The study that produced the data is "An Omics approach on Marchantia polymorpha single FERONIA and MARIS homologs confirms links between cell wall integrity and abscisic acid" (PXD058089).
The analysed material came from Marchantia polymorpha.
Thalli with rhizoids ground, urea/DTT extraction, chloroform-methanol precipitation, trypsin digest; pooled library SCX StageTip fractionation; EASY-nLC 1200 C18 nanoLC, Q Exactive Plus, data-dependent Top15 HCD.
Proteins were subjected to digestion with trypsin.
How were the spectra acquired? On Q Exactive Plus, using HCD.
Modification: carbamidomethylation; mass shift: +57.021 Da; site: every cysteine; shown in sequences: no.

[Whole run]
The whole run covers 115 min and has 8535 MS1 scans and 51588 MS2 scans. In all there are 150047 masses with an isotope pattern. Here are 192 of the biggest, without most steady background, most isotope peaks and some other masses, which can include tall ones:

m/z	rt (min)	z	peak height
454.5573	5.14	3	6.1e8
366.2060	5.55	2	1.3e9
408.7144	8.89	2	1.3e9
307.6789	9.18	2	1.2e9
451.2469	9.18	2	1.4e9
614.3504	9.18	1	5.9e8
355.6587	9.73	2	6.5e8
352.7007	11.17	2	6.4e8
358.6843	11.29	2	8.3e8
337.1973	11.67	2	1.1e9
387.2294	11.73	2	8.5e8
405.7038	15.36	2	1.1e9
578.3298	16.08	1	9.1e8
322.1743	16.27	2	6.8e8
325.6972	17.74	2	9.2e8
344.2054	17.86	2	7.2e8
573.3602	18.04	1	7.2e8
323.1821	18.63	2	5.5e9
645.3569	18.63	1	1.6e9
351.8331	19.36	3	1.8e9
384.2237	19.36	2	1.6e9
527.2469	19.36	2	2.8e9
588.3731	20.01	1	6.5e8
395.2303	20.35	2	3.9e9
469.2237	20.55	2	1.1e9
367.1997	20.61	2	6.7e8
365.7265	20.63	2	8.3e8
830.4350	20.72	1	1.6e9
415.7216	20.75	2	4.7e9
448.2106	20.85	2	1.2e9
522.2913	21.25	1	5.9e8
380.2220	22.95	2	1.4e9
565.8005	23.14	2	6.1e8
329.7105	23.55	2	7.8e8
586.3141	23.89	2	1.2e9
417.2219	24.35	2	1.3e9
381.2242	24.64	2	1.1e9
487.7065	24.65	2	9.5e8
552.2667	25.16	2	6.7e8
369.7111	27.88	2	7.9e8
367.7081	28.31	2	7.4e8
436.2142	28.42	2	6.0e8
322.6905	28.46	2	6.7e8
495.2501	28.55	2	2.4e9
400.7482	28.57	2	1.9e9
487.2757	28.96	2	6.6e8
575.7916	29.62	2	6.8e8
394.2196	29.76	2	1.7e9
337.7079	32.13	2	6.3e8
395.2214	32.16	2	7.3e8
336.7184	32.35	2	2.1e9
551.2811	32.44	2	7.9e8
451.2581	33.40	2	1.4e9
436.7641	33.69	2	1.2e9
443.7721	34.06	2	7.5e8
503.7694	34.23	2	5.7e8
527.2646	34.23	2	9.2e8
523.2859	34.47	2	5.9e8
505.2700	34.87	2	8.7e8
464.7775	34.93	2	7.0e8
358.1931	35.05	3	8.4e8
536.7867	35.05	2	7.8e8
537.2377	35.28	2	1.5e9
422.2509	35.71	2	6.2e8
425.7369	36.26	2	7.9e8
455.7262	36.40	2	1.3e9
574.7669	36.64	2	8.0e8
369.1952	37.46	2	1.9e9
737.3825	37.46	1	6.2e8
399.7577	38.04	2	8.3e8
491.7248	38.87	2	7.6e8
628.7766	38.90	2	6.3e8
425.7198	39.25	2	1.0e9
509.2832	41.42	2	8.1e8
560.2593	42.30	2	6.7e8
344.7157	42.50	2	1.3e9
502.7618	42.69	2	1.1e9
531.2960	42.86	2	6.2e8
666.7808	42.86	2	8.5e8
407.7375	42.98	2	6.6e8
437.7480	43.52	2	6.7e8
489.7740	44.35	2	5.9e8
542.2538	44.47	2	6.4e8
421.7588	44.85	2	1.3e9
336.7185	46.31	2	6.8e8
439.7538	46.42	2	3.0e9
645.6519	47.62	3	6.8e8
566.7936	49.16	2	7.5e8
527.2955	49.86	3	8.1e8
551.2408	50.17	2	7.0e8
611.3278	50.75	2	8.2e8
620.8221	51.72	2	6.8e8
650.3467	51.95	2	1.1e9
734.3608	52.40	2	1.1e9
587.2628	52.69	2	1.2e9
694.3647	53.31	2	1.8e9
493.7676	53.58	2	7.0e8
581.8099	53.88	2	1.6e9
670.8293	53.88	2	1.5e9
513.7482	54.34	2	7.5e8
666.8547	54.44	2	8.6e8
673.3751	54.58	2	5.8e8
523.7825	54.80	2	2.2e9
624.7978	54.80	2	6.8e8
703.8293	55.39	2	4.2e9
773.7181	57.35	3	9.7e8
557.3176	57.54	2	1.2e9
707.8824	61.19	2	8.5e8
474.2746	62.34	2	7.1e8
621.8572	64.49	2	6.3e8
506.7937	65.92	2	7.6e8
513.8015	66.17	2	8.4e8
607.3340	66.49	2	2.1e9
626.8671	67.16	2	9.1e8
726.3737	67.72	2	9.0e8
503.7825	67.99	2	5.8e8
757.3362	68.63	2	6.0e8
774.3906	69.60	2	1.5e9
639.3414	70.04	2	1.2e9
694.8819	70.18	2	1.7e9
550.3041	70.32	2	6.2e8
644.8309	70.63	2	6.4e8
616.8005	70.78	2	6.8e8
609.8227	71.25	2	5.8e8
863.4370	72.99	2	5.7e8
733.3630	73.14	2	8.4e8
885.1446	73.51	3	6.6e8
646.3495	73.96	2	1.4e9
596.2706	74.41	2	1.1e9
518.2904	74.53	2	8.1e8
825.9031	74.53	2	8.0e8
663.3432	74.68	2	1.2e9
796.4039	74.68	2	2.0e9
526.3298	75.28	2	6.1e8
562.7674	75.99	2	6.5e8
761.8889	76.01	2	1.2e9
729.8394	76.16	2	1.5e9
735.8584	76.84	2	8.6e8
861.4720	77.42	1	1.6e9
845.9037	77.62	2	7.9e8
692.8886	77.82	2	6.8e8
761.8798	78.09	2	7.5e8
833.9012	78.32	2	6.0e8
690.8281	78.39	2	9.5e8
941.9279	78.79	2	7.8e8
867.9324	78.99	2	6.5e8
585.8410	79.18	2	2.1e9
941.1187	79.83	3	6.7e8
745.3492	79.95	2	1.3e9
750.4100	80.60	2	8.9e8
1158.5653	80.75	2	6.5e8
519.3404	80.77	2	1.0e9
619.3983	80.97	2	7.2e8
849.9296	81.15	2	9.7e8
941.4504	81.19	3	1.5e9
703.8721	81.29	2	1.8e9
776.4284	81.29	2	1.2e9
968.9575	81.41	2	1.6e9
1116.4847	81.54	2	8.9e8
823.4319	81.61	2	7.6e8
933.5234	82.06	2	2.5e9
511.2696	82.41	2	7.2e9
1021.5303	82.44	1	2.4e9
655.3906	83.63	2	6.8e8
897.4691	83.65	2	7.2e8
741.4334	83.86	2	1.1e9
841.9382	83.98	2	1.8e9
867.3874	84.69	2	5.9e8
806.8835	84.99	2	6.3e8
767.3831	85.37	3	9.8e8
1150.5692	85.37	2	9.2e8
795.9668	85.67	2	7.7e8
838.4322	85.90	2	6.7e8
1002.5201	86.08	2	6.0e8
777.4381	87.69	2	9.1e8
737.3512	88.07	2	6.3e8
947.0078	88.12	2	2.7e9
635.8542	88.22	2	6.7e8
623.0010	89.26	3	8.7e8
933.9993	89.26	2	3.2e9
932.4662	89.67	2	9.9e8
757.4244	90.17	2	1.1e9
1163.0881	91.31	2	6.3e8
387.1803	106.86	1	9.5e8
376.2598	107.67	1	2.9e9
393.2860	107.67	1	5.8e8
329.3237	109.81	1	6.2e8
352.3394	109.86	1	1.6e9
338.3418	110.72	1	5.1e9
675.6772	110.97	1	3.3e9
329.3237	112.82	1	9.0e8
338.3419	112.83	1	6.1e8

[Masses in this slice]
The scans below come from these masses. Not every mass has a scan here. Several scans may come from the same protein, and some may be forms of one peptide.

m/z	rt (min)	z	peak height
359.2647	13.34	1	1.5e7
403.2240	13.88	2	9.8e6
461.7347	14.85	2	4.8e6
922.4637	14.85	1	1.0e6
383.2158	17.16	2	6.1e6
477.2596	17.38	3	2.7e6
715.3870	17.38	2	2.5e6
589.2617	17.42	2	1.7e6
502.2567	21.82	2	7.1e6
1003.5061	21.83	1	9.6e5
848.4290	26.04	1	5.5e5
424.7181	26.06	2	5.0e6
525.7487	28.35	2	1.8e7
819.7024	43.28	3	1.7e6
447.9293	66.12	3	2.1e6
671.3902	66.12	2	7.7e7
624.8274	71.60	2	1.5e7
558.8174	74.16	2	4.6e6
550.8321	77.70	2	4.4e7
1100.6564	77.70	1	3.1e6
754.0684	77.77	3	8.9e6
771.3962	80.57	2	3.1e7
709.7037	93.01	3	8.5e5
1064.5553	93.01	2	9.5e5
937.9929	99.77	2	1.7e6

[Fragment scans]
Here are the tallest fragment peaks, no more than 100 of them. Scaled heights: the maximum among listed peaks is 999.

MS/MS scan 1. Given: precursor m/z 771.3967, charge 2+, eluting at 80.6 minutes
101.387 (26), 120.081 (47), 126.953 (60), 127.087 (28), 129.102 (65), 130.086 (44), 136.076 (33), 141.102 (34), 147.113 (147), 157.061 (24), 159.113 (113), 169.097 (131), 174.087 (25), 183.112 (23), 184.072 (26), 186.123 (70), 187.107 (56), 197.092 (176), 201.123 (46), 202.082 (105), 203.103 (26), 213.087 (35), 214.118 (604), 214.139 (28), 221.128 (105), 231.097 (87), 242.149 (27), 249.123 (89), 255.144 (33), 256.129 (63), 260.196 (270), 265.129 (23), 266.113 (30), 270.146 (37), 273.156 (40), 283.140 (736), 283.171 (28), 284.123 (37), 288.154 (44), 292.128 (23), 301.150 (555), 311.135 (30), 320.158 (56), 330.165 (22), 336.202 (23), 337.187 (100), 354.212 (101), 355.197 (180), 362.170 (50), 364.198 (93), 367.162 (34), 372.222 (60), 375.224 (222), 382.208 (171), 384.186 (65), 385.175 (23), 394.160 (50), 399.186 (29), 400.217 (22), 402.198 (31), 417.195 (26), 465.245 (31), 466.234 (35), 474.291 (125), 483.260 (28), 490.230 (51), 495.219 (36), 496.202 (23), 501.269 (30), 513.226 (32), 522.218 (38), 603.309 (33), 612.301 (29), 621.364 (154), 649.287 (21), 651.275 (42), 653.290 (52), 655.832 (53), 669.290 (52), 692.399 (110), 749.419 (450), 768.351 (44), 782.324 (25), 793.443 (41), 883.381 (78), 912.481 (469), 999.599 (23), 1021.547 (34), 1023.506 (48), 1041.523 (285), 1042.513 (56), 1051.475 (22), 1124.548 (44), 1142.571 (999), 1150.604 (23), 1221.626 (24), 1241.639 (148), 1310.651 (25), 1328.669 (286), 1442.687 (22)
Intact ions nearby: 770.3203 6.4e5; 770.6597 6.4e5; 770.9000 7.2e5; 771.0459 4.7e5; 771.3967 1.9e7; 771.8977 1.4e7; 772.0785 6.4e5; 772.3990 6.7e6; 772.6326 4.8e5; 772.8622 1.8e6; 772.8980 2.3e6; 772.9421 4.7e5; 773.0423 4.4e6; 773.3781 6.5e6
Matched peaks:
- F immonium, 120.081
- y1-H2O, 129.102
- y1-NH3, 130.086
- Y immonium, 136.076
- y1, 147.113
- internal SV-CO, 159.113
- internal SV-H2O, 169.097
- internal NS-CO, 174.087
- internal VT-H2O, 183.112
- internal NS-H2O, 184.072
- a2, 186.123
- internal SV, 187.107
- b2-NH3, 197.092
- internal VT, 201.123
- internal NS, 202.082
- internal TE-CO, 203.103
- internal TE-H2O, 213.087
- b2, 214.118
- internal TE, 231.097
- y2, 260.196
- internal SVT-H2O, 270.146
- a3, 273.156
- b3-H2O, 283.140
- b3-NH3, 284.123
- internal SVT, 288.154
- internal YGA, 292.128
- b3, 301.150
- internal VTE, 330.165
- internal FVD, 362.170
- a4, 372.222
- y3, 375.224
- b4-H2O, 382.208
- internal TEY, 394.160
- b4, 400.217
- internal NSVT, 402.198
- internal SVTE, 417.195
- y4, 474.291
- b5-H2O, 483.260
- b5, 501.269
- b6-H2O, 612.301
- y5, 621.364
- y12-H2O²⁺, 655.832
- y6, 692.399
- y7, 749.419
- y8, 912.481
- y9-H2O, 1023.506
- y9, 1041.523
- b10-NH3, 1051.475
- y10, 1142.571
- y11, 1241.639
- y12-H2O, 1310.651
- y12, 1328.669
Peptide matches:
#1 VNSVTEYGAFVDLK (99%)
Source protein: S1 motif domain-containing protein (Mp_6g19820, A0AAF6BTY2)

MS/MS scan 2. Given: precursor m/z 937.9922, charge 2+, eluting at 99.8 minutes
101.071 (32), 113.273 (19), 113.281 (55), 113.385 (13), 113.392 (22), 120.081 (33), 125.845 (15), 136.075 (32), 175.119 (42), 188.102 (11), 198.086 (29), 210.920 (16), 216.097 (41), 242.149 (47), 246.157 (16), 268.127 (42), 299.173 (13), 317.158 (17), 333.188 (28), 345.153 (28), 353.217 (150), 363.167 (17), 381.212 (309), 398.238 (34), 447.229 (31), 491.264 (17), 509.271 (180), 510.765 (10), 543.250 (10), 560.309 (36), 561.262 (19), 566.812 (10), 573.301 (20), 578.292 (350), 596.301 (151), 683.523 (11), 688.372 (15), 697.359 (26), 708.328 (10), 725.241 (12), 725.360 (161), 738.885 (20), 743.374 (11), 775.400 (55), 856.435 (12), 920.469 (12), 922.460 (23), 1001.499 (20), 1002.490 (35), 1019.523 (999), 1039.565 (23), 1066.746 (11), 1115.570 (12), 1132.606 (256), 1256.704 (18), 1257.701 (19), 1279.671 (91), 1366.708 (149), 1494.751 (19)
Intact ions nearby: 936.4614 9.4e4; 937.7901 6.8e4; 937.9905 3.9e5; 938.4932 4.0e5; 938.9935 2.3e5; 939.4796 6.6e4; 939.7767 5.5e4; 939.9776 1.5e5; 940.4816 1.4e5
Matched peaks:
- Q immonium, 101.071
- F immonium, 120.081
- y1, 175.119
- internal QS-CO, 188.102
- internal QS-H2O, 198.086
- internal QS, 216.097
- internal LQ, 242.149
- y2, 246.157
- b3, 268.127
- internal GLQ, 299.173
- y3, 333.188
- internal QSF-H2O, 345.153
- a4, 353.217
- internal QSF, 363.167
- b4, 381.212
- y4, 447.229
- b5-H2O, 491.264
- b5, 509.271
- y5, 560.309
- y10²⁺, 566.812
- internal PFSQL, 573.301
- b6-H2O, 578.292
- b6, 596.301
- y6, 688.372
- b7-H2O, 725.360
- y13-H2O²⁺, 738.885
- b7, 743.374
- y7, 775.400
- y8, 922.460
- y9-H2O, 1001.499
- y9-NH3, 1002.490
- y9, 1019.523
- y10-NH3, 1115.570
- y10, 1132.606
- y11, 1279.671
- y12, 1366.708
- y13, 1494.751
Peptide matches:
#1 IN(-17.03)GLQSFLPFSQLNSAR (70%)
#2 something unlisted (30%)
Source protein: S1 motif domain-containing protein (Mp_6g19820, A0AAF6BTY2), if the peptide is right

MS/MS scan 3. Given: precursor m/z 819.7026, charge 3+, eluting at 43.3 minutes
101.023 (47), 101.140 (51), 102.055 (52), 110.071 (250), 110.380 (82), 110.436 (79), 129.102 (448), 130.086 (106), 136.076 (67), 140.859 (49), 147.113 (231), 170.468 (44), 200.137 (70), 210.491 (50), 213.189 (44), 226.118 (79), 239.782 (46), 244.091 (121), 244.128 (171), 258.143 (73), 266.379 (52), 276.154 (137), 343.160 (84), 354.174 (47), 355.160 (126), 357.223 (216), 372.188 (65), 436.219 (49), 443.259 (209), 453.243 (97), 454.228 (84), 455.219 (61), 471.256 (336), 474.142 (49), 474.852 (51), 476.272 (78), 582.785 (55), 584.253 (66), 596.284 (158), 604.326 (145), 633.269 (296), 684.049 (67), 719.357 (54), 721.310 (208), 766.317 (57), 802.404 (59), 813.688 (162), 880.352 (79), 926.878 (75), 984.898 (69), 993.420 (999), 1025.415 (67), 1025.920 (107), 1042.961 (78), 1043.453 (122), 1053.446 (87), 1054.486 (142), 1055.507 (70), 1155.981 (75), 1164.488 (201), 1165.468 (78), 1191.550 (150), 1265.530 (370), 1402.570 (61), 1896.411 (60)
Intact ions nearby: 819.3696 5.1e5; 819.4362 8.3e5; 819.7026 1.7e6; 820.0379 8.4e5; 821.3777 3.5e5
Matched peaks:
- E immonium, 102.055
- H immonium, 110.071
- y1-H2O, 129.102
- y1-NH3, 130.086
- y1, 147.113
- b2-H2O, 226.118
- internal DQ, 244.091
- b2, 244.128
- y2-H2O, 258.143
- y2, 276.154
- internal DQV, 343.160
- b3-H2O, 354.174
- b3-NH3, 355.160
- b3, 372.188
- a4, 443.259
- b4-H2O, 453.243
- b4-NH3, 454.228
- b4, 471.256
- y4, 476.272
- internal PEVEE, 584.253
- b10²⁺, 596.284
- y6, 604.326
- y12²⁺, 633.269
- y7, 719.357
- internal PEVEEH, 721.310
- y14²⁺, 766.317
- prec-NH3³⁺, 813.688
- b16²⁺, 926.878
- y18-NH3²⁺, 984.898
- y18²⁺, 993.420
- b19-H2O²⁺, 1025.415
- b19-NH3²⁺, 1025.920
- y19²⁺, 1042.961
- y10, 1053.446
- b9, 1054.486
- y21-NH3²⁺, 1155.981
- y21²⁺, 1164.488
- b10, 1191.550
- y12, 1265.530
- y13, 1402.570
Peptide matches:
#1 KDQVPEVEEHPDCSSDGASLEK isolated at M+1 (99%)
Source protein: Uncharacterized protein (Mp_6g00580, A0AAF6BM42)

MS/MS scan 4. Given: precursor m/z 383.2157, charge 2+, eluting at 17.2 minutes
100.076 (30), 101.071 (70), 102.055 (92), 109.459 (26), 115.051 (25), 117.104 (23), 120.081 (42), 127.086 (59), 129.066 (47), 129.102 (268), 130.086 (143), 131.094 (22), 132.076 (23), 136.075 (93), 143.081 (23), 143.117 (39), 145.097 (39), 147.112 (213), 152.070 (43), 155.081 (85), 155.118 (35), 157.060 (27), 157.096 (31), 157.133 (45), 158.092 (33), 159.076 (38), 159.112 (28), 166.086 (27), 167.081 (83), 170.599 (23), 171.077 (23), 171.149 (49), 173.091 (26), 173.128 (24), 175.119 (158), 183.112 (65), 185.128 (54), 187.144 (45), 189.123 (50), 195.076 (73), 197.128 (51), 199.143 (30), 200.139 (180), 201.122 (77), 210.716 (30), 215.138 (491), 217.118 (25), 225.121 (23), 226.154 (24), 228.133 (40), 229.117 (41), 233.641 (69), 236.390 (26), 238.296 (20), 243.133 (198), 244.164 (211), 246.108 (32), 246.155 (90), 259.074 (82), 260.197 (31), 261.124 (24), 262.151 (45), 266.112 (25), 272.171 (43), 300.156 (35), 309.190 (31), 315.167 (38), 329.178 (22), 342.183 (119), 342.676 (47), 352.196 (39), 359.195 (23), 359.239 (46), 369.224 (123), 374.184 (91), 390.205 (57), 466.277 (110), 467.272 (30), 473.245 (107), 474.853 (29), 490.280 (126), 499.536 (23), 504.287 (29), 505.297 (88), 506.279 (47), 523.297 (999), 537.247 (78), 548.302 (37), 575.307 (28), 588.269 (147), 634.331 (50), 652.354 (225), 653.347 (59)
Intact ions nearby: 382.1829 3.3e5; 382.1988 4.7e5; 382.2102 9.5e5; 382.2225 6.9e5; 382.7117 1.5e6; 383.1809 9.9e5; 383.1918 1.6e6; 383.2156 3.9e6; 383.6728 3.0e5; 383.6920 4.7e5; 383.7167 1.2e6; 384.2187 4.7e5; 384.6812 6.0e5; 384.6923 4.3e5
Matched peaks:
- E immonium, 102.055
- y1-NH3, 158.092
- y1, 175.119
- a2, 215.138
- b2-H2O, 225.121
- y4²⁺, 233.641
- b2, 243.133
- y5²⁺, 262.151
- y2, 272.171
- b3, 300.156
- y3-NH3, 352.196
- y3, 369.224
- y4, 466.277
- y5, 523.297
- y6-H2O, 634.331
Peptide matches:
#1 IEGPPPR (99%)
Source protein: S1 motif domain-containing protein (Mp_6g19820, A0AAF6BTY2)

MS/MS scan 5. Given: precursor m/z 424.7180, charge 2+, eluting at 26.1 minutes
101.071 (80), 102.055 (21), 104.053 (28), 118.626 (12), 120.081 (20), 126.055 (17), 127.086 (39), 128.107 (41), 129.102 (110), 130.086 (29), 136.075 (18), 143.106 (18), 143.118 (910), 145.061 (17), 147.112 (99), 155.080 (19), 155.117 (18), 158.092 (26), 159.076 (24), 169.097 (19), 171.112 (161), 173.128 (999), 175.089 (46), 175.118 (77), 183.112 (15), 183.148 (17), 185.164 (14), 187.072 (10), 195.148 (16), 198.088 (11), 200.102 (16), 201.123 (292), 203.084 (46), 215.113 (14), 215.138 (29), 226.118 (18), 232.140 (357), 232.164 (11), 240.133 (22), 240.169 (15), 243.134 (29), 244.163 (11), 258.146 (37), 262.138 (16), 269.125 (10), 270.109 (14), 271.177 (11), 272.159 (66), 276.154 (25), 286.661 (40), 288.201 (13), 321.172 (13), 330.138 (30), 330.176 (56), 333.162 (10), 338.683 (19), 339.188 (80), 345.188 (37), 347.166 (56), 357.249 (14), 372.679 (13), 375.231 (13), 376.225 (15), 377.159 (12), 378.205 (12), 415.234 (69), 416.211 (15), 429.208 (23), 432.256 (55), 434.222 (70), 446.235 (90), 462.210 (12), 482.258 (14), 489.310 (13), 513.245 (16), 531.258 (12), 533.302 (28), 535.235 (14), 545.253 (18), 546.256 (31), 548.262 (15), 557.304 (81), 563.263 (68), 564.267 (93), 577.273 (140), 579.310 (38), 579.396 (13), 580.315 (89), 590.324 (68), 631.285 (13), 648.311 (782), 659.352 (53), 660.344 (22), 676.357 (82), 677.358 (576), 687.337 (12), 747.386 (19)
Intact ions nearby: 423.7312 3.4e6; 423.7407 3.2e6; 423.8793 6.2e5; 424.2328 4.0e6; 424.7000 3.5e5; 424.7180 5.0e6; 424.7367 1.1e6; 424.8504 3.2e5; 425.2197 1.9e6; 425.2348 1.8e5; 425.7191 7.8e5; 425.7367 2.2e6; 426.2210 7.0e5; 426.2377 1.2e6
Matched peaks:
- M immonium, 104.053
- internal VA-CO, 143.118
- y1-NH3, 158.092
- internal VA, 171.112
- a2, 173.128
- internal AM-CO, 175.089
- y1, 175.118
- b2-H2O, 183.112
- b2, 201.123
- internal AM, 203.084
- y2-NH3, 215.113
- y2, 232.140
- a3, 244.163
- b3, 272.159
- y3-NH3, 330.138
- y3, 347.166
- y4-NH3, 429.208
- y4, 446.235
- y5, 577.273
- y6-NH3, 631.285
- y6, 648.311
- y7, 747.386
Peptide matches:
#1 TVAMVDGR (99%)
Source protein: Anaphase-promoting complex subunit 4-like WD40 domain-containing protein (Mp_3g14260, A0AAF6B0N6)

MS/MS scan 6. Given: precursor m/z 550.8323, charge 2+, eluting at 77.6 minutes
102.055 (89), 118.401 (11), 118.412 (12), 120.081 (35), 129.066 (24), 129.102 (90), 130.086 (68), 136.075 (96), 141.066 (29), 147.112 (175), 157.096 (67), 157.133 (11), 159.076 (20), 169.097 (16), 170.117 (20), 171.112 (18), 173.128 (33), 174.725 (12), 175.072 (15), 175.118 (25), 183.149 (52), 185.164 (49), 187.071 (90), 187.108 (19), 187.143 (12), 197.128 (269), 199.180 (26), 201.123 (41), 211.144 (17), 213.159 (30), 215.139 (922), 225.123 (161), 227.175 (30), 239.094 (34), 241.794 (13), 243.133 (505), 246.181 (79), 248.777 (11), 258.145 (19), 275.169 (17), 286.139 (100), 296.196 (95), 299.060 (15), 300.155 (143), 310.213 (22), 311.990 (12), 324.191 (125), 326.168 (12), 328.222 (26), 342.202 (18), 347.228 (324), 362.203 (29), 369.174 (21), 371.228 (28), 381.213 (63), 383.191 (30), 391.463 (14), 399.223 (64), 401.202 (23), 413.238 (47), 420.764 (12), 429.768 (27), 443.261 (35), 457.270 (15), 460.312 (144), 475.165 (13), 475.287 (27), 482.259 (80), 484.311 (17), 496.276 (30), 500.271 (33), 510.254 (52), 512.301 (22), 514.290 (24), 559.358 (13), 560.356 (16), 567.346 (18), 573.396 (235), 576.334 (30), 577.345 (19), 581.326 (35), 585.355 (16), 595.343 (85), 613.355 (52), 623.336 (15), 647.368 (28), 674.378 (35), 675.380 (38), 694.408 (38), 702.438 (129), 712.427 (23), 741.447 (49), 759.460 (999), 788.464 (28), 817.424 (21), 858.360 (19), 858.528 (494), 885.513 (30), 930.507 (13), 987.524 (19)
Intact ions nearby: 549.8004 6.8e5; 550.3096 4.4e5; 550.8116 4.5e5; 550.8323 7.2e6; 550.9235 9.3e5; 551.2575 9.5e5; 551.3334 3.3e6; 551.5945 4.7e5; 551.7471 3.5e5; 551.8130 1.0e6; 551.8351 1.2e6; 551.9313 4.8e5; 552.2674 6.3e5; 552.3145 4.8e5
Matched peaks:
- a1, 102.055
- y1-H2O, 129.102
- y1-NH3, 130.086
- y1, 147.112
- internal VG, 157.096
- internal GE-CO, 159.076
- internal TV-CO, 173.128
- internal LV-CO, 185.164
- internal GE, 187.071
- internal LI-CO, 199.180
- internal TV, 201.123
- internal LV, 213.159
- a2, 215.139
- b2-H2O, 225.123
- internal LI, 227.175
- b2, 243.133
- y2, 246.181
- internal VGE, 286.139
- internal GEL, 300.155
- internal LIT-H2O, 310.213
- b3-H2O, 324.191
- internal LIT, 328.222
- b3, 342.202
- y3, 347.228
- y7-H2O²⁺, 371.228
- b4-H2O, 381.213
- b4, 399.223
- internal GELI, 413.238
- y8-H2O²⁺, 420.764
- y8²⁺, 429.768
- y4, 460.312
- b5-H2O, 510.254
- y5, 573.396
- b6-H2O, 623.336
- y6, 702.438
- y7-H2O, 741.447
- y7, 759.460
- y8, 858.528
Peptide matches:
#1 ELVGELITVK (99%)
Source protein: S1 motif domain-containing protein (Mp_6g19820, A0AAF6BTY2)

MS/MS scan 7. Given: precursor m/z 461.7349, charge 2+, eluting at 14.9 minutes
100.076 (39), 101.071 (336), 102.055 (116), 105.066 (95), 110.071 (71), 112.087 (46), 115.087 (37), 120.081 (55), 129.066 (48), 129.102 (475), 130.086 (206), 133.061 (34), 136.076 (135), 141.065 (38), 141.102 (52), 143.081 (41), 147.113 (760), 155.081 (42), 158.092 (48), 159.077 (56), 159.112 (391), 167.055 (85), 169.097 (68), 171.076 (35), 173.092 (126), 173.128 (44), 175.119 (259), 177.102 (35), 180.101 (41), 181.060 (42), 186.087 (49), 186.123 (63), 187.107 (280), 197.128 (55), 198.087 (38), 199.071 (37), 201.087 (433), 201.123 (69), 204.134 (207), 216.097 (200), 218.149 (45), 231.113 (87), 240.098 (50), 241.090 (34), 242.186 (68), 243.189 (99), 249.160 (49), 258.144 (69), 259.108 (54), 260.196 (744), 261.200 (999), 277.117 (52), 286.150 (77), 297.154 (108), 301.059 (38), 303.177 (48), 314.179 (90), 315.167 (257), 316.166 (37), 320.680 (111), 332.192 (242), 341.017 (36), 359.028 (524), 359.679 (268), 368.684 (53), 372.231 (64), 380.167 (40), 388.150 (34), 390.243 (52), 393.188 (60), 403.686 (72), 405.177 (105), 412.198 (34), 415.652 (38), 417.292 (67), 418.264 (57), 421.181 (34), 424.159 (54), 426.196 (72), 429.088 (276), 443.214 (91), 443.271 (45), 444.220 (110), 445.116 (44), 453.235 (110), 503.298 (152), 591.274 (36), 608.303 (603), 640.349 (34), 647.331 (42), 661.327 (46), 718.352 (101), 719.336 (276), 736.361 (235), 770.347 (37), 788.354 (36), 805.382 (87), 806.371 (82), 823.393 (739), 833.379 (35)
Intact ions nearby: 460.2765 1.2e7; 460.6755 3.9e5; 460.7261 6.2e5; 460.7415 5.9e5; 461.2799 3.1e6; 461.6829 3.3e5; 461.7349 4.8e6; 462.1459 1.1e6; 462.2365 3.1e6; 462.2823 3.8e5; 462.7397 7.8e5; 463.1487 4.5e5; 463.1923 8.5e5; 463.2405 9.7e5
Matched peaks:
- Q immonium, 101.071
- E immonium, 102.055
- F immonium, 120.081
- y1-H2O, 129.102
- y1-NH3, 130.086
- y1, 147.113
- a2, 159.112
- b2-H2O, 169.097
- y2-H2O, 186.123
- b2, 187.107
- y2, 204.134
- b3-H2O, 297.154
- y3-H2O, 314.179
- b3, 315.167
- y3, 332.192
- y6-H2O²⁺, 359.679
- y6²⁺, 368.684
- y7-NH3²⁺, 403.686
- internal QFE, 405.177
- y7²⁺, 412.198
- b4-H2O, 444.220
- b5, 591.274
- y5, 608.303
- y6-H2O, 718.352
- b6, 719.336
- y6, 736.361
- y7-H2O, 805.382
- y7-NH3, 806.371
- y7, 823.393
Peptide matches:
#1 VSQFEQGK (99%)
Source protein: Uncharacterized protein (Mp_6g00580, A0AAF6BM42)

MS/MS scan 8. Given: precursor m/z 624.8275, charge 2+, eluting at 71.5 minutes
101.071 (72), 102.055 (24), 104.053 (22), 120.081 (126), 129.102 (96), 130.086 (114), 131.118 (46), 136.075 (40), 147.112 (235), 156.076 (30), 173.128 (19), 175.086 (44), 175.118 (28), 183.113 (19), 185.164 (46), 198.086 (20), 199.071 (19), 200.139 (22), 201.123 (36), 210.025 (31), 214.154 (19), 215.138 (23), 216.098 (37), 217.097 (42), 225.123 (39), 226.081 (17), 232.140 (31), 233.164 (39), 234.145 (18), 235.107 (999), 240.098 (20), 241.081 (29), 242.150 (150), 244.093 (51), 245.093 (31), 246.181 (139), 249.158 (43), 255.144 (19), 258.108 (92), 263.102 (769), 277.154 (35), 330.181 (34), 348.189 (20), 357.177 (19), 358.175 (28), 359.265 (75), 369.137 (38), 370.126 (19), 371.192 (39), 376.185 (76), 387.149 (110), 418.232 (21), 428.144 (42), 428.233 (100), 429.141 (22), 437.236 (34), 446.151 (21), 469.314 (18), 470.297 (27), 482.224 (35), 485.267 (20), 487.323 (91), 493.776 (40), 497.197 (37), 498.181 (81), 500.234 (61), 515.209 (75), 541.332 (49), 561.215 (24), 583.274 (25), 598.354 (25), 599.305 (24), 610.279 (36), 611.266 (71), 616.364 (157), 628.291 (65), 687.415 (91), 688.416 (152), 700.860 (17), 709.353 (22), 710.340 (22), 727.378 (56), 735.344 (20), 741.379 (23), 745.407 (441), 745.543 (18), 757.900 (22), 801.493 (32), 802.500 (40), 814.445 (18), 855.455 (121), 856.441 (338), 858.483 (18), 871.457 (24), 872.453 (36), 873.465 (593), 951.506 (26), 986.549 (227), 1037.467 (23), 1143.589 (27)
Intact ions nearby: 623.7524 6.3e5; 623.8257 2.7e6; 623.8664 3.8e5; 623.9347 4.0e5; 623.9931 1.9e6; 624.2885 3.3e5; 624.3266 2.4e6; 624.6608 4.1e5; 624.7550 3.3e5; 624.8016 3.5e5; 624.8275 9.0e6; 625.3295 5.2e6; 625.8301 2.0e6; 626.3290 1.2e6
Matched peaks:
- Q immonium, 101.071
- E immonium, 102.055
- F immonium, 120.081
- y1-H2O, 129.102
- y1-NH3, 130.086
- y1, 147.112
- internal IQ-CO, 214.154
- a2, 235.107
- internal QE-H2O, 240.098
- internal IQ, 242.150
- b2-H2O, 245.093
- y2, 246.181
- internal QE, 258.108
- b2, 263.102
- a3, 348.189
- b3-H2O, 358.175
- y3, 359.265
- internal QEE-H2O, 369.137
- internal IQE, 371.192
- b3, 376.185
- internal QEE, 387.149
- y7-H2O²⁺, 428.233
- y7²⁺, 437.236
- y4-H2O, 469.314
- y4-NH3, 470.297
- y8-NH3²⁺, 485.267
- y4, 487.323
- y8²⁺, 493.776
- internal IQEE, 500.234
- internal QEEQ, 515.209
- y5-H2O, 598.354
- y5, 616.364
- y6, 745.407
- y7-H2O, 855.455
- y7-NH3, 856.441
- y7, 873.465
- y8, 986.549
Peptide matches:
#1 DFIQEEQIVK (99%)
Source protein: S1 motif domain-containing protein (Mp_6g19820, A0AAF6BTY2)

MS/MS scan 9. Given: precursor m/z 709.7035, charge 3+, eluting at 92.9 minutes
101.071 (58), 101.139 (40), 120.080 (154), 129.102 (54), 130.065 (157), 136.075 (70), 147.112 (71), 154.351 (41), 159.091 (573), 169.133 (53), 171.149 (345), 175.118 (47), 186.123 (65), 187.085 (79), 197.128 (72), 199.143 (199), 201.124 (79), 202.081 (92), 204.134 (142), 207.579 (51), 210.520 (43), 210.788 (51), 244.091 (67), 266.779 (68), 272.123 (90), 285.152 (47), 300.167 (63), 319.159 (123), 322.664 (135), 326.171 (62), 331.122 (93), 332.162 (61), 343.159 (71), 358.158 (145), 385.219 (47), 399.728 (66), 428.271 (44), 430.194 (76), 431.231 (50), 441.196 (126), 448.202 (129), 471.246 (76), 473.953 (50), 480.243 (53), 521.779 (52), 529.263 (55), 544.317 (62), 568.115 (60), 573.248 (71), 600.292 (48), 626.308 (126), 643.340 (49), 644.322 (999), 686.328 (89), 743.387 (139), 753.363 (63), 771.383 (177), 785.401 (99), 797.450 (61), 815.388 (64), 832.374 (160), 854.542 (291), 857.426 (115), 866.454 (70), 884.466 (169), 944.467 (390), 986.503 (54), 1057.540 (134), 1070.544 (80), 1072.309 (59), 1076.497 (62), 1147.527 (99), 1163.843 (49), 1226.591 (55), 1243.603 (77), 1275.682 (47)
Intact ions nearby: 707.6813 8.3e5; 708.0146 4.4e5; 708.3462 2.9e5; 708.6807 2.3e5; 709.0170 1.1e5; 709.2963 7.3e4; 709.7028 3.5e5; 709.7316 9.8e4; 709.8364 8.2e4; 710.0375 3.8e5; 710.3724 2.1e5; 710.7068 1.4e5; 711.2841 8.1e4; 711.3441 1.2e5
Matched peaks:
- Q immonium, 101.071
- y1-H2O, 129.102
- y1, 147.112
- W immonium, 159.091
- internal VP-CO, 169.133
- a2, 171.149
- y2-H2O, 186.123
- internal VP, 197.128
- b2, 199.143
- internal LS, 201.124
- internal SN, 202.081
- y2, 204.134
- internal QD, 244.091
- internal IW, 300.167
- y3, 319.159
- y6²⁺, 322.664
- internal PVE, 326.171
- internal SQD, 331.122
- internal DLE, 358.158
- y4-H2O, 430.194
- internal PVED, 441.196
- y4, 448.202
- b5, 529.263
- y6-H2O, 626.308
- y6, 644.322
- y7, 743.387
- b7-H2O, 753.363
- b7, 771.383
- y8, 857.426
- b8-H2O, 866.454
- b8, 884.466
- y9, 944.467
- y10, 1057.540
- b9, 1070.544
- y11-NH3, 1226.591
Peptide matches:
#1 VVSQDLEIWLSNVPVEDGK (99%)
Source protein: S1 motif domain-containing protein (Mp_6g19820, A0AAF6BTY2)

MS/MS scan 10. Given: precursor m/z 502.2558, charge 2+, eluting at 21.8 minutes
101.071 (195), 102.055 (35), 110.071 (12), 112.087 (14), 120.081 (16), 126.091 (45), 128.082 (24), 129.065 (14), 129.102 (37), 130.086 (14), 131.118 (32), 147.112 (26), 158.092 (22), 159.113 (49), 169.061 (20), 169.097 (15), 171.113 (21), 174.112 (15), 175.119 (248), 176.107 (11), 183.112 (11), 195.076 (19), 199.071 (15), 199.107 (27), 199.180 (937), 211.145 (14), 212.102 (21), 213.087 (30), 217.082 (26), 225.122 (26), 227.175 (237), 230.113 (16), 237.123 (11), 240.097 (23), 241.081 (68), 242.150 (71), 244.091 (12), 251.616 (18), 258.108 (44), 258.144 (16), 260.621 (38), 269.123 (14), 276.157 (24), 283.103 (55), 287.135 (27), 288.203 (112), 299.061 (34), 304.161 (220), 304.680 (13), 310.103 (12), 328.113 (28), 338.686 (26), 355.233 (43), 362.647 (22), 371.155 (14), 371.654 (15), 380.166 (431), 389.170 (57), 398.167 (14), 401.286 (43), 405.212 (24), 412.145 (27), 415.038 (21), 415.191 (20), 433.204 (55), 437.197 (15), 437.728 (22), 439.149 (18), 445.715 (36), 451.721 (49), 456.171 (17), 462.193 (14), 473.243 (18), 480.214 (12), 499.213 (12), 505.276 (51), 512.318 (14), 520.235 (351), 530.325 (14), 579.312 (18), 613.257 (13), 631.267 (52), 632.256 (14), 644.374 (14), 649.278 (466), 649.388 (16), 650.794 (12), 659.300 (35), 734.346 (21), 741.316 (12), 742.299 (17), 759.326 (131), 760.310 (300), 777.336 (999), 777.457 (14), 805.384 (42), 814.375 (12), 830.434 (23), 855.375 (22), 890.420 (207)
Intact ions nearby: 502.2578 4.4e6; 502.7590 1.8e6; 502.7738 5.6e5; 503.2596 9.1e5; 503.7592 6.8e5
Matched peaks:
- Q immonium, 101.071
- E immonium, 102.055
- R-NH3 immonium, 112.087
- y1-NH3, 158.092
- y1, 175.119
- internal ES-H2O, 199.071
- a2, 199.180
- internal ES, 217.082
- b2, 227.175
- internal QE-CO, 230.113
- internal QE-H2O, 240.097
- internal LQ, 242.150
- y4-H2O²⁺, 251.616
- internal QE, 258.108
- y4²⁺, 260.621
- y2-NH3, 287.135
- y2, 304.161
- b3, 355.233
- y6-H2O²⁺, 380.166
- y6²⁺, 389.170
- y3-H2O, 415.191
- y3, 433.204
- y7-NH3²⁺, 437.197
- y7²⁺, 445.715
- y4, 520.235
- y5-H2O, 631.267
- y5-NH3, 632.256
- y5, 649.278
- y6-H2O, 759.326
- y6-NH3, 760.310
- y6, 777.336
- y7, 890.420
Peptide matches:
#1 LLQESEER (99%)
Source protein: Uncharacterized protein (Mp_6g00580, A0AAF6BM42)

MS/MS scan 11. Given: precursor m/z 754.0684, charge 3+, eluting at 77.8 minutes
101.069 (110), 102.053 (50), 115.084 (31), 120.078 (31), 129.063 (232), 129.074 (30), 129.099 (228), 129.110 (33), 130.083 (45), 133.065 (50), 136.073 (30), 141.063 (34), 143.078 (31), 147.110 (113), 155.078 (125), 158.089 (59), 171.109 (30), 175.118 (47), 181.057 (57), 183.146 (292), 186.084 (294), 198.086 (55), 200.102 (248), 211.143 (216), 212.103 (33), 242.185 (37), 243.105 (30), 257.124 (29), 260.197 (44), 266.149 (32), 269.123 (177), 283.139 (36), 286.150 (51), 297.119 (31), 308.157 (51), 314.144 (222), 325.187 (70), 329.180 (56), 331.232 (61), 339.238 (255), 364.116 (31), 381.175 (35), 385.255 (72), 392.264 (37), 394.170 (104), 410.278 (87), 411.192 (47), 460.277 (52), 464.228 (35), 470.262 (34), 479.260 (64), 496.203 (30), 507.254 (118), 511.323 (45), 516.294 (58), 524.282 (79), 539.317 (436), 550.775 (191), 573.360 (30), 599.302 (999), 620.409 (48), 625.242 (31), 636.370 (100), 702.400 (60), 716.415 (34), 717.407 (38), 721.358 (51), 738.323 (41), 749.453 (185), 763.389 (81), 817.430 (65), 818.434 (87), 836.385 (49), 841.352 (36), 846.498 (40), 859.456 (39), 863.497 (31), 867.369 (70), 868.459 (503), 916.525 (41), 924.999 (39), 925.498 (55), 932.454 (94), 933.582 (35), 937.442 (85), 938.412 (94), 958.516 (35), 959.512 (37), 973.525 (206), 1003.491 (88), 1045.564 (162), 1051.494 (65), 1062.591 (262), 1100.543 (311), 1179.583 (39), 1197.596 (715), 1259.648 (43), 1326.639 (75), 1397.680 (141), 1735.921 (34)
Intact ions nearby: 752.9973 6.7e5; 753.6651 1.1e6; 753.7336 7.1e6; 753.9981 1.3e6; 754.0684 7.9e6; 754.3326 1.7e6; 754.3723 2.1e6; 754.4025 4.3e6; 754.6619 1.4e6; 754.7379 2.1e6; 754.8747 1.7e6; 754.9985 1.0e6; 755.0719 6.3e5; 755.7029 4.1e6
Matched peaks:
- b3, 200.102
- internal PI, 211.143
- internal NP, 212.103
- y2-H2O, 242.185
- internal AAN, 257.124
- y2, 260.197
- internal PPA, 266.149
- internal ANP, 283.139
- a4, 286.150
- b4-NH3, 297.119
- b4, 314.144
- internal NPI, 325.187
- internal KAE, 329.180
- y3, 331.232
- internal PLK, 339.238
- internal PPAD, 381.175
- b5-NH3, 394.170
- internal PLKA, 410.278
- y4, 460.277
- internal PPADD, 496.203
- b6-NH3, 507.254
- b6, 524.282
- internal PLKAE, 539.317
- y10²⁺, 550.775
- y5, 573.360
- y11²⁺, 599.302
- internal PIPLKA, 620.409
- internal PPADDE, 625.242
- internal PLKAEP, 636.370
- y6, 702.400
- y14²⁺, 763.389
- y7, 817.430
- y7 iso1, 818.434
- y16-H2O²⁺, 859.456
- y16²⁺, 868.459
- b10-NH3, 916.525
- y17²⁺, 924.999
- y17²⁺ iso1, 925.498
- y8, 932.454
- y18²⁺, 973.525
- y9, 1003.491
- b11-NH3, 1045.564
- b11, 1062.591
- y10, 1100.543
- y11-H2O, 1179.583
- y11, 1197.596
- y12, 1326.639
- y13, 1397.680
- y16, 1735.921
Peptide matches:
#1 GAANPIPLKAEPPADDEIEALK isolated at M+1 (99%)
Source protein: Anaphase-promoting complex subunit 4-like WD40 domain-containing protein (Mp_3g14260, A0AAF6B0N6)

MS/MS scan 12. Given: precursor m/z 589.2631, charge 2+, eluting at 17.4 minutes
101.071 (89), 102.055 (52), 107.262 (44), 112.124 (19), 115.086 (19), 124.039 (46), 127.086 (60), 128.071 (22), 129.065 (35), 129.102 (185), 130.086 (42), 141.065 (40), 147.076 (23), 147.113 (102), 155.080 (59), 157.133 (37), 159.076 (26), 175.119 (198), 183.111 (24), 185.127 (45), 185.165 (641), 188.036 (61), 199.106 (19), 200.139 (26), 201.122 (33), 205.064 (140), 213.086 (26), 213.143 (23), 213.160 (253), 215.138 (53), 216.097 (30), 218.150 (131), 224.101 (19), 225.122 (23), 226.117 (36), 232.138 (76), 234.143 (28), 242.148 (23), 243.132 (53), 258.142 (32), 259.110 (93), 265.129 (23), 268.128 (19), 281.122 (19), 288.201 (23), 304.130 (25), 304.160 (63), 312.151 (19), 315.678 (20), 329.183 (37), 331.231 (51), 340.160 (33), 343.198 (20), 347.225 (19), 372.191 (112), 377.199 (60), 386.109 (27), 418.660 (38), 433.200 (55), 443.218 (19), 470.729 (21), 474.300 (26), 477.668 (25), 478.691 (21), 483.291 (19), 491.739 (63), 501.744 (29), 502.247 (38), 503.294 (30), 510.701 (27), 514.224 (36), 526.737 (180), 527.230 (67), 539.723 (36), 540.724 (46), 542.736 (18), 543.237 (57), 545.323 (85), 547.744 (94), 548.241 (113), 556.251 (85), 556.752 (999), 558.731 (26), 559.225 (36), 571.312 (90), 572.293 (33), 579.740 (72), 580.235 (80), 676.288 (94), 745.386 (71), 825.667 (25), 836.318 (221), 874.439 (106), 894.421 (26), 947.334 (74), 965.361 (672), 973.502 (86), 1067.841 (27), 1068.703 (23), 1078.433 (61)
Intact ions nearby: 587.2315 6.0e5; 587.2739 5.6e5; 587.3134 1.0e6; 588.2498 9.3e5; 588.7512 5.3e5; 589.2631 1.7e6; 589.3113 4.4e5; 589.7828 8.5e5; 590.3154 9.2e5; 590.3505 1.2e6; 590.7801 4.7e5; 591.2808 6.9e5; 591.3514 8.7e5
Matched peaks:
- E immonium, 102.055
- y1, 175.119
- a2, 185.165
- b2, 213.160
- y2, 304.160
- y6²⁺, 418.660
- y3, 433.200
- y8²⁺, 539.723
- y5, 676.288
- y6, 836.318
- y7-H2O, 947.334
- y7, 965.361
- y8, 1078.433
Peptide matches:
#1 VIECNEEER (99%)
Source protein: S1 motif domain-containing protein (Mp_6g19820, A0AAF6BTY2)

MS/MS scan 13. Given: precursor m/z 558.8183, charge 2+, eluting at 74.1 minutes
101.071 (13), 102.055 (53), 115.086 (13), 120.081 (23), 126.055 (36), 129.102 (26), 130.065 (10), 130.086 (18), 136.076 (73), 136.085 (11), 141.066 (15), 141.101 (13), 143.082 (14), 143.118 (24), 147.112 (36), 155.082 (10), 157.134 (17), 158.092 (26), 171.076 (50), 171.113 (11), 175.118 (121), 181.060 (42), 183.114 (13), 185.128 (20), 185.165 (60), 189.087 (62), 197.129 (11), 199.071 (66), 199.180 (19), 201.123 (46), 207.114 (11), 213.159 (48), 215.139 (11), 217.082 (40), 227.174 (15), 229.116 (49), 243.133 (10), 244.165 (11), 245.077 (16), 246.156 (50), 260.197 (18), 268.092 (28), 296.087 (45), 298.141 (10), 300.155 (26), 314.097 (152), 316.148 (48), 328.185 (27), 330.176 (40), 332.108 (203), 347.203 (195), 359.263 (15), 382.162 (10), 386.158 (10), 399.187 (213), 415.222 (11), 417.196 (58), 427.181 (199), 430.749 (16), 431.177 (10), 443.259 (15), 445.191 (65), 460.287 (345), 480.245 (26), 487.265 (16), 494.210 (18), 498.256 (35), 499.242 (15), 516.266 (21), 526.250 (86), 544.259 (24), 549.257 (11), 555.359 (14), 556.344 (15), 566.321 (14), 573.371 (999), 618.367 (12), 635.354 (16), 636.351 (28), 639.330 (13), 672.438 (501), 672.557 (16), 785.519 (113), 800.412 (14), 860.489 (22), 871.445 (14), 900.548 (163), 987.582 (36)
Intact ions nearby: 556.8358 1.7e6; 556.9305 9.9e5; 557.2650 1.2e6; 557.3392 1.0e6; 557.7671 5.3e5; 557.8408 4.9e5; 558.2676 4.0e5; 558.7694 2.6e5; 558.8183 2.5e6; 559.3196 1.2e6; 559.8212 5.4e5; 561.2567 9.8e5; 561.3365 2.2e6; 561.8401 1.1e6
Matched peaks:
- a1, 102.055
- y1-NH3, 158.092
- y1, 175.118
- internal LV-CO, 185.165
- a2, 189.087
- internal LT-H2O, 197.129
- b2-H2O, 199.071
- internal LL-CO, 199.180
- internal DL-CO, 201.123
- internal LV, 213.159
- internal LT, 215.139
- b2, 217.082
- internal LL, 227.174
- internal DL, 229.116
- y2, 246.156
- internal SDL-H2O, 298.141
- b3-H2O, 314.097
- internal SDL, 316.148
- internal DLV, 328.185
- y3-NH3, 330.176
- b3, 332.108
- y3, 347.203
- a4, 417.196
- b4-H2O, 427.181
- y4-NH3, 443.259
- b4, 445.191
- y4, 460.287
- a5, 516.266
- b5-H2O, 526.250
- b5, 544.259
- y5-H2O, 555.359
- y5-NH3, 556.344
- y5, 573.371
- b6-H2O, 639.330
- y6, 672.438
- y7, 785.519
- y8, 900.548
- y9, 987.582
Peptide matches:
#1 ESDLVLLTAR (99%)
Source protein: Anaphase-promoting complex subunit 4-like WD40 domain-containing protein (Mp_3g14260, A0AAF6B0N6)

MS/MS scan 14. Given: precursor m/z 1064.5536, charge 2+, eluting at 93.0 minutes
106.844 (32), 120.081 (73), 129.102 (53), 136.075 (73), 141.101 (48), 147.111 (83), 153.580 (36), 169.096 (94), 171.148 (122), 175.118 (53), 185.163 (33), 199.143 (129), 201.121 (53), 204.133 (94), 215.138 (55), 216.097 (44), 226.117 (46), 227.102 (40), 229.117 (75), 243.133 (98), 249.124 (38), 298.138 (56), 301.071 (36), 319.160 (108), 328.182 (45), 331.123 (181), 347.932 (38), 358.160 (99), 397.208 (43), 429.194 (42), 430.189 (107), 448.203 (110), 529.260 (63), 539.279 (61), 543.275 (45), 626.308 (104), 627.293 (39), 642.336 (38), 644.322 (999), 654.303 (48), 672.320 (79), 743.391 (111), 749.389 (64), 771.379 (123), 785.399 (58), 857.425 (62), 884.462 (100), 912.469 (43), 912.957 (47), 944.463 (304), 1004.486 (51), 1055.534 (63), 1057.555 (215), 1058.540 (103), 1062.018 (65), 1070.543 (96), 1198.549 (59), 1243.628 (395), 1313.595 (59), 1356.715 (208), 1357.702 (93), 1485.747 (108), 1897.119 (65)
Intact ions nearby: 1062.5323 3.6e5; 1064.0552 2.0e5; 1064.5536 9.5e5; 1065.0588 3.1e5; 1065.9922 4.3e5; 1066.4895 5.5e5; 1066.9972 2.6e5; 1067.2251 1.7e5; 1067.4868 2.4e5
Matched peaks:
- y1-H2O, 129.102
- y1, 147.111
- a2, 171.148
- b2, 199.143
- internal LS, 201.121
- y2, 204.133
- internal LE-CO, 215.138
- internal SQ, 216.097
- internal DL, 229.117
- internal LE, 243.133
- y3, 319.160
- internal SQD, 331.123
- internal DLE, 358.160
- b4-NH3, 397.208
- y4-H2O, 430.189
- y4, 448.203
- b5, 529.260
- y6-H2O, 626.308
- y6-NH3, 627.293
- b6, 642.336
- y6, 644.322
- y7, 743.391
- b7, 771.379
- y8, 857.425
- b8, 884.462
- y16-H2O²⁺, 912.469
- y16-NH3²⁺, 912.957
- y9, 944.463
- prec-NH3²⁺, 1055.534
- y10, 1057.555
- b9, 1070.543
- y11, 1243.628
- y12, 1356.715
- y13, 1485.747
Peptide matches:
#1 VVSQDLEIWLSNVPVEDGK isolated at M+1 (99%)
Source protein: S1 motif domain-containing protein (Mp_6g19820, A0AAF6BTY2)

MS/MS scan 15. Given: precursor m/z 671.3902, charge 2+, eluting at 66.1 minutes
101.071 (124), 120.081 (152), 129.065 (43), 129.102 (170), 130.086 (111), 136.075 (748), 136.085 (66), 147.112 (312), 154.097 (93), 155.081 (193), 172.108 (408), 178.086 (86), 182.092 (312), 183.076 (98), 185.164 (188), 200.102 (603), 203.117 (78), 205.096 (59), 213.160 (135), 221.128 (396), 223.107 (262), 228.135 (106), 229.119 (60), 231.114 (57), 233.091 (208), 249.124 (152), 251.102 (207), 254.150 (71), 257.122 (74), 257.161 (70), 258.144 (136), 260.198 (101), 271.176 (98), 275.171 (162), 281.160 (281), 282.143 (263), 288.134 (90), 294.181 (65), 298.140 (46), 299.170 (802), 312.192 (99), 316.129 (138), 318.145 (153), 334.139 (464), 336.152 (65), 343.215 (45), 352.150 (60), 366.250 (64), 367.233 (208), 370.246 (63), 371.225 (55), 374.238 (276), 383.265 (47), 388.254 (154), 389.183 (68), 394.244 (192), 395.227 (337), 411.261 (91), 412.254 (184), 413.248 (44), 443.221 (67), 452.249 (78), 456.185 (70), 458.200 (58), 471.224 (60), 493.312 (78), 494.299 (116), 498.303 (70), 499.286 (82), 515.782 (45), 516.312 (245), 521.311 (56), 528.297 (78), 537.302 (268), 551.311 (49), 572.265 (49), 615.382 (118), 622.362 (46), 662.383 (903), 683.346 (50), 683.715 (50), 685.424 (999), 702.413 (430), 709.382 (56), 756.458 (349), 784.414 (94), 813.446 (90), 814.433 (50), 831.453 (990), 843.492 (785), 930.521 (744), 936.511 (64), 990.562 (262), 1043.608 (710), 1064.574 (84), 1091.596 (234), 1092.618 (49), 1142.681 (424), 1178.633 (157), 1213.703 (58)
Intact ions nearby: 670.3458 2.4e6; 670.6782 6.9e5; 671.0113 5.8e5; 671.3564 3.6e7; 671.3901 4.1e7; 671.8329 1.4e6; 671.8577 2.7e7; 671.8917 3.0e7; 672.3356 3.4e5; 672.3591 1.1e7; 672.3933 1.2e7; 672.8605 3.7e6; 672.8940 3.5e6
Matched peaks:
- a1, 101.071
- y1-H2O, 129.102
- y1-NH3, 130.086
- y1, 147.112
- a2, 172.108
- b2-H2O, 182.092
- b2-NH3, 183.076
- internal VL-CO, 185.164
- b2, 200.102
- internal VL, 213.160
- internal VQ, 228.135
- internal VE, 229.119
- internal QQ, 257.122
- y2, 260.198
- a3, 271.176
- b3-H2O, 281.160
- b3-NH3, 282.143
- b3, 299.170
- y3-H2O, 370.246
- y3-NH3, 371.225
- internal AVLV, 383.265
- y3, 388.254
- b4-H2O, 394.244
- b4-NH3, 395.227
- b4, 412.254
- internal SVQQ, 443.221
- b5-H2O, 493.312
- b5-NH3, 494.299
- y4-H2O, 498.303
- y4-NH3, 499.286
- y4, 516.312
- y5, 615.382
- prec-H2O²⁺, 662.383
- y6, 702.413
- b7-H2O, 709.382
- y7-H2O, 813.446
- y7-NH3, 814.433
- y7, 831.453
- y8, 930.521
- b9-H2O, 936.511
- y9, 1043.608
- b10-H2O, 1064.574
- y10, 1142.681
- b11-NH3, 1178.633
- y11, 1213.703
Peptide matches:
#1 QAVLVESVQQIK (99%)
Source protein: S1 motif domain-containing protein (Mp_6g19820, A0AAF6BTY2)
Another precursor seems to contribute: YSTFSAPTIVQK, charge 2, m/z 671.36; its peaks: b2 251.102, y2 275.171, b3 352.150, y3 374.238, y6 685.424, y7 756.458, y8 843.492, y9 990.562

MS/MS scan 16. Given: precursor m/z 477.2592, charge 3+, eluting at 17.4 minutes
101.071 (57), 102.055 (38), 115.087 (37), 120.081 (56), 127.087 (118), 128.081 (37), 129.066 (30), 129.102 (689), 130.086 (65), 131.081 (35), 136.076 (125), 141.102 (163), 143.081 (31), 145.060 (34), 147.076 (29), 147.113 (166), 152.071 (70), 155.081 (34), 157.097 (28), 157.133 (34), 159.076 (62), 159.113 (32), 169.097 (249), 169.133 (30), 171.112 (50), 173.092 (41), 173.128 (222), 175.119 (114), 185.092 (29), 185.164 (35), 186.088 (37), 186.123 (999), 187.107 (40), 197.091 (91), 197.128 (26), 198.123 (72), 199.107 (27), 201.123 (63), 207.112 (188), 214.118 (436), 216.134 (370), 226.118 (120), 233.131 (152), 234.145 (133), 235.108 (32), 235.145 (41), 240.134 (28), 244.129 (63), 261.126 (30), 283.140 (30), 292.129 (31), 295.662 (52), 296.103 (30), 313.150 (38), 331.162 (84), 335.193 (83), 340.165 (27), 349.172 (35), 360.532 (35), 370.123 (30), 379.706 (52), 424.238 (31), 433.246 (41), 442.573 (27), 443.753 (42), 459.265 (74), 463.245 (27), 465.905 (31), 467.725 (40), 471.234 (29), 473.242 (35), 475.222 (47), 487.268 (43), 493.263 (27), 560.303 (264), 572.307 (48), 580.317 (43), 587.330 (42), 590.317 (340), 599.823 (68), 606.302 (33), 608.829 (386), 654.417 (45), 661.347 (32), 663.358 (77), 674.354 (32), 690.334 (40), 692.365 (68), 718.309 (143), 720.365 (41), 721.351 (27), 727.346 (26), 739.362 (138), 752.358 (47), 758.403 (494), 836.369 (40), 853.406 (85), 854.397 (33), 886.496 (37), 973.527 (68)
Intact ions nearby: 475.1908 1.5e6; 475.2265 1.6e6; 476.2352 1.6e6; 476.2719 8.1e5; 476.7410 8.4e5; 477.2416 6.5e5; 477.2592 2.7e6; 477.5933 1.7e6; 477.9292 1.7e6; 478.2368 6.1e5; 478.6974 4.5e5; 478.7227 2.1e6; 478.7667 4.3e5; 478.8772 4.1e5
Matched peaks:
- internal PG-CO, 127.087
- y1-H2O, 129.102
- y1-NH3, 130.086
- internal GT-CO, 131.081
- internal PA-CO, 141.102
- internal GS, 145.060
- y1, 147.113
- internal PG, 155.081
- internal VG, 157.097
- internal GT, 159.076
- internal SV-CO, 159.113
- internal PA, 169.097
- a2, 186.123
- internal SV, 187.107
- b2-NH3, 197.091
- b2, 214.118
- y2-H2O, 216.134
- internal APG, 226.118
- y2, 234.145
- internal VGS, 244.129
- y6²⁺, 295.662
- internal GSVS, 331.162
- y3, 335.193
- b4-H2O, 340.165
- y8²⁺, 379.706
- y9²⁺, 443.753
- y10²⁺, 487.268
- y5, 493.263
- y6-H2O, 572.307
- y12²⁺, 580.317
- y6, 590.317
- y13-H2O²⁺, 599.823
- y13²⁺, 608.829
- y7, 661.347
- y8, 758.403
- y9, 886.496
- y10, 973.527
Peptide matches:
#1 NVGSVSKPAPGTTSK (99%)
Source protein: Anaphase-promoting complex subunit 4-like WD40 domain-containing protein (Mp_3g14260, A0AAF6B0N6)

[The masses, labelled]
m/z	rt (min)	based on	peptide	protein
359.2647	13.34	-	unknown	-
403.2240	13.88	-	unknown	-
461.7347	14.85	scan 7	VSQFEQGK	Uncharacterized protein (A0AAF6BM42)
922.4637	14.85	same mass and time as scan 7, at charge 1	VSQFEQGK	Uncharacterized protein (A0AAF6BM42)
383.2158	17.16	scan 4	IEGPPPR	S1 motif domain-containing protein (A0AAF6BTY2)
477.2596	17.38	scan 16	NVGSVSKPAPGTTSK	Anaphase-promoting complex subunit 4-like WD40 domain-containing protein (A0AAF6B0N6)
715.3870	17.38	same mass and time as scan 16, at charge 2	NVGSVSKPAPGTTSK	Anaphase-promoting complex subunit 4-like WD40 domain-containing protein (A0AAF6B0N6)
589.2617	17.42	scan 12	VIECNEEER	S1 motif domain-containing protein (A0AAF6BTY2)
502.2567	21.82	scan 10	LLQESEER	Uncharacterized protein (A0AAF6BM42)
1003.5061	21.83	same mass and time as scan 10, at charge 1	LLQESEER	Uncharacterized protein (A0AAF6BM42)
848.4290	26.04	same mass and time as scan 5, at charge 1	TVAMVDGR	Anaphase-promoting complex subunit 4-like WD40 domain-containing protein (A0AAF6B0N6)
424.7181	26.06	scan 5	TVAMVDGR	Anaphase-promoting complex subunit 4-like WD40 domain-containing protein (A0AAF6B0N6)
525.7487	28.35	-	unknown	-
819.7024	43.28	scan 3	KDQVPEVEEHPDCSSDGASLEK isolated at M+1	Uncharacterized protein (A0AAF6BM42)
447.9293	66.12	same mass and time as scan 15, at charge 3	QAVLVESVQQIK	S1 motif domain-containing protein (A0AAF6BTY2)
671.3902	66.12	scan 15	QAVLVESVQQIK	S1 motif domain-containing protein (A0AAF6BTY2)
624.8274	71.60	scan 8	DFIQEEQIVK	S1 motif domain-containing protein (A0AAF6BTY2)
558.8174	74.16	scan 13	ESDLVLLTAR	Anaphase-promoting complex subunit 4-like WD40 domain-containing protein (A0AAF6B0N6)
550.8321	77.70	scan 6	ELVGELITVK	S1 motif domain-containing protein (A0AAF6BTY2)
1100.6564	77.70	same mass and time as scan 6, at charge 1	ELVGELITVK	S1 motif domain-containing protein (A0AAF6BTY2)
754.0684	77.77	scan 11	GAANPIPLKAEPPADDEIEALK isolated at M+1	Anaphase-promoting complex subunit 4-like WD40 domain-containing protein (A0AAF6B0N6)
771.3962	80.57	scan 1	VNSVTEYGAFVDLK	S1 motif domain-containing protein (A0AAF6BTY2)
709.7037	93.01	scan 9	VVSQDLEIWLSNVPVEDGK	S1 motif domain-containing protein (A0AAF6BTY2)
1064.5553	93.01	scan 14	VVSQDLEIWLSNVPVEDGK isolated at M+1	S1 motif domain-containing protein (A0AAF6BTY2)
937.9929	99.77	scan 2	IN(-17.03)GLQSFLPFSQLNSAR (uncertain)	S1 motif domain-containing protein (A0AAF6BTY2), if the peptide is right

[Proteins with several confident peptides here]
- Scans 1, 4, 6, 8, 9, 12, 14 and 15: 7 peptides of S1 motif domain-containing protein (Mp_6g19820, A0AAF6BTY2). These scans cover residues 83-89, 197-215, 223-234, 243-256, 283-292 and 375-393 of its 430 residues. Scan 2 may belong here too.
- Scans 3, 7 and 10: 3 peptides of Uncharacterized protein (Mp_6g00580, A0AAF6BM42). These scans cover residues 328-335, 771-778 and 1027-1048 of its 1455 residues.
- Scans 5, 11, 13 and 16: 4 peptides of Anaphase-promoting complex subunit 4-like WD40 domain-containing protein (Mp_3g14260, A0AAF6B0N6). These scans cover residues 15-36, 157-166, 350-357 and 401-415 of its 520 residues.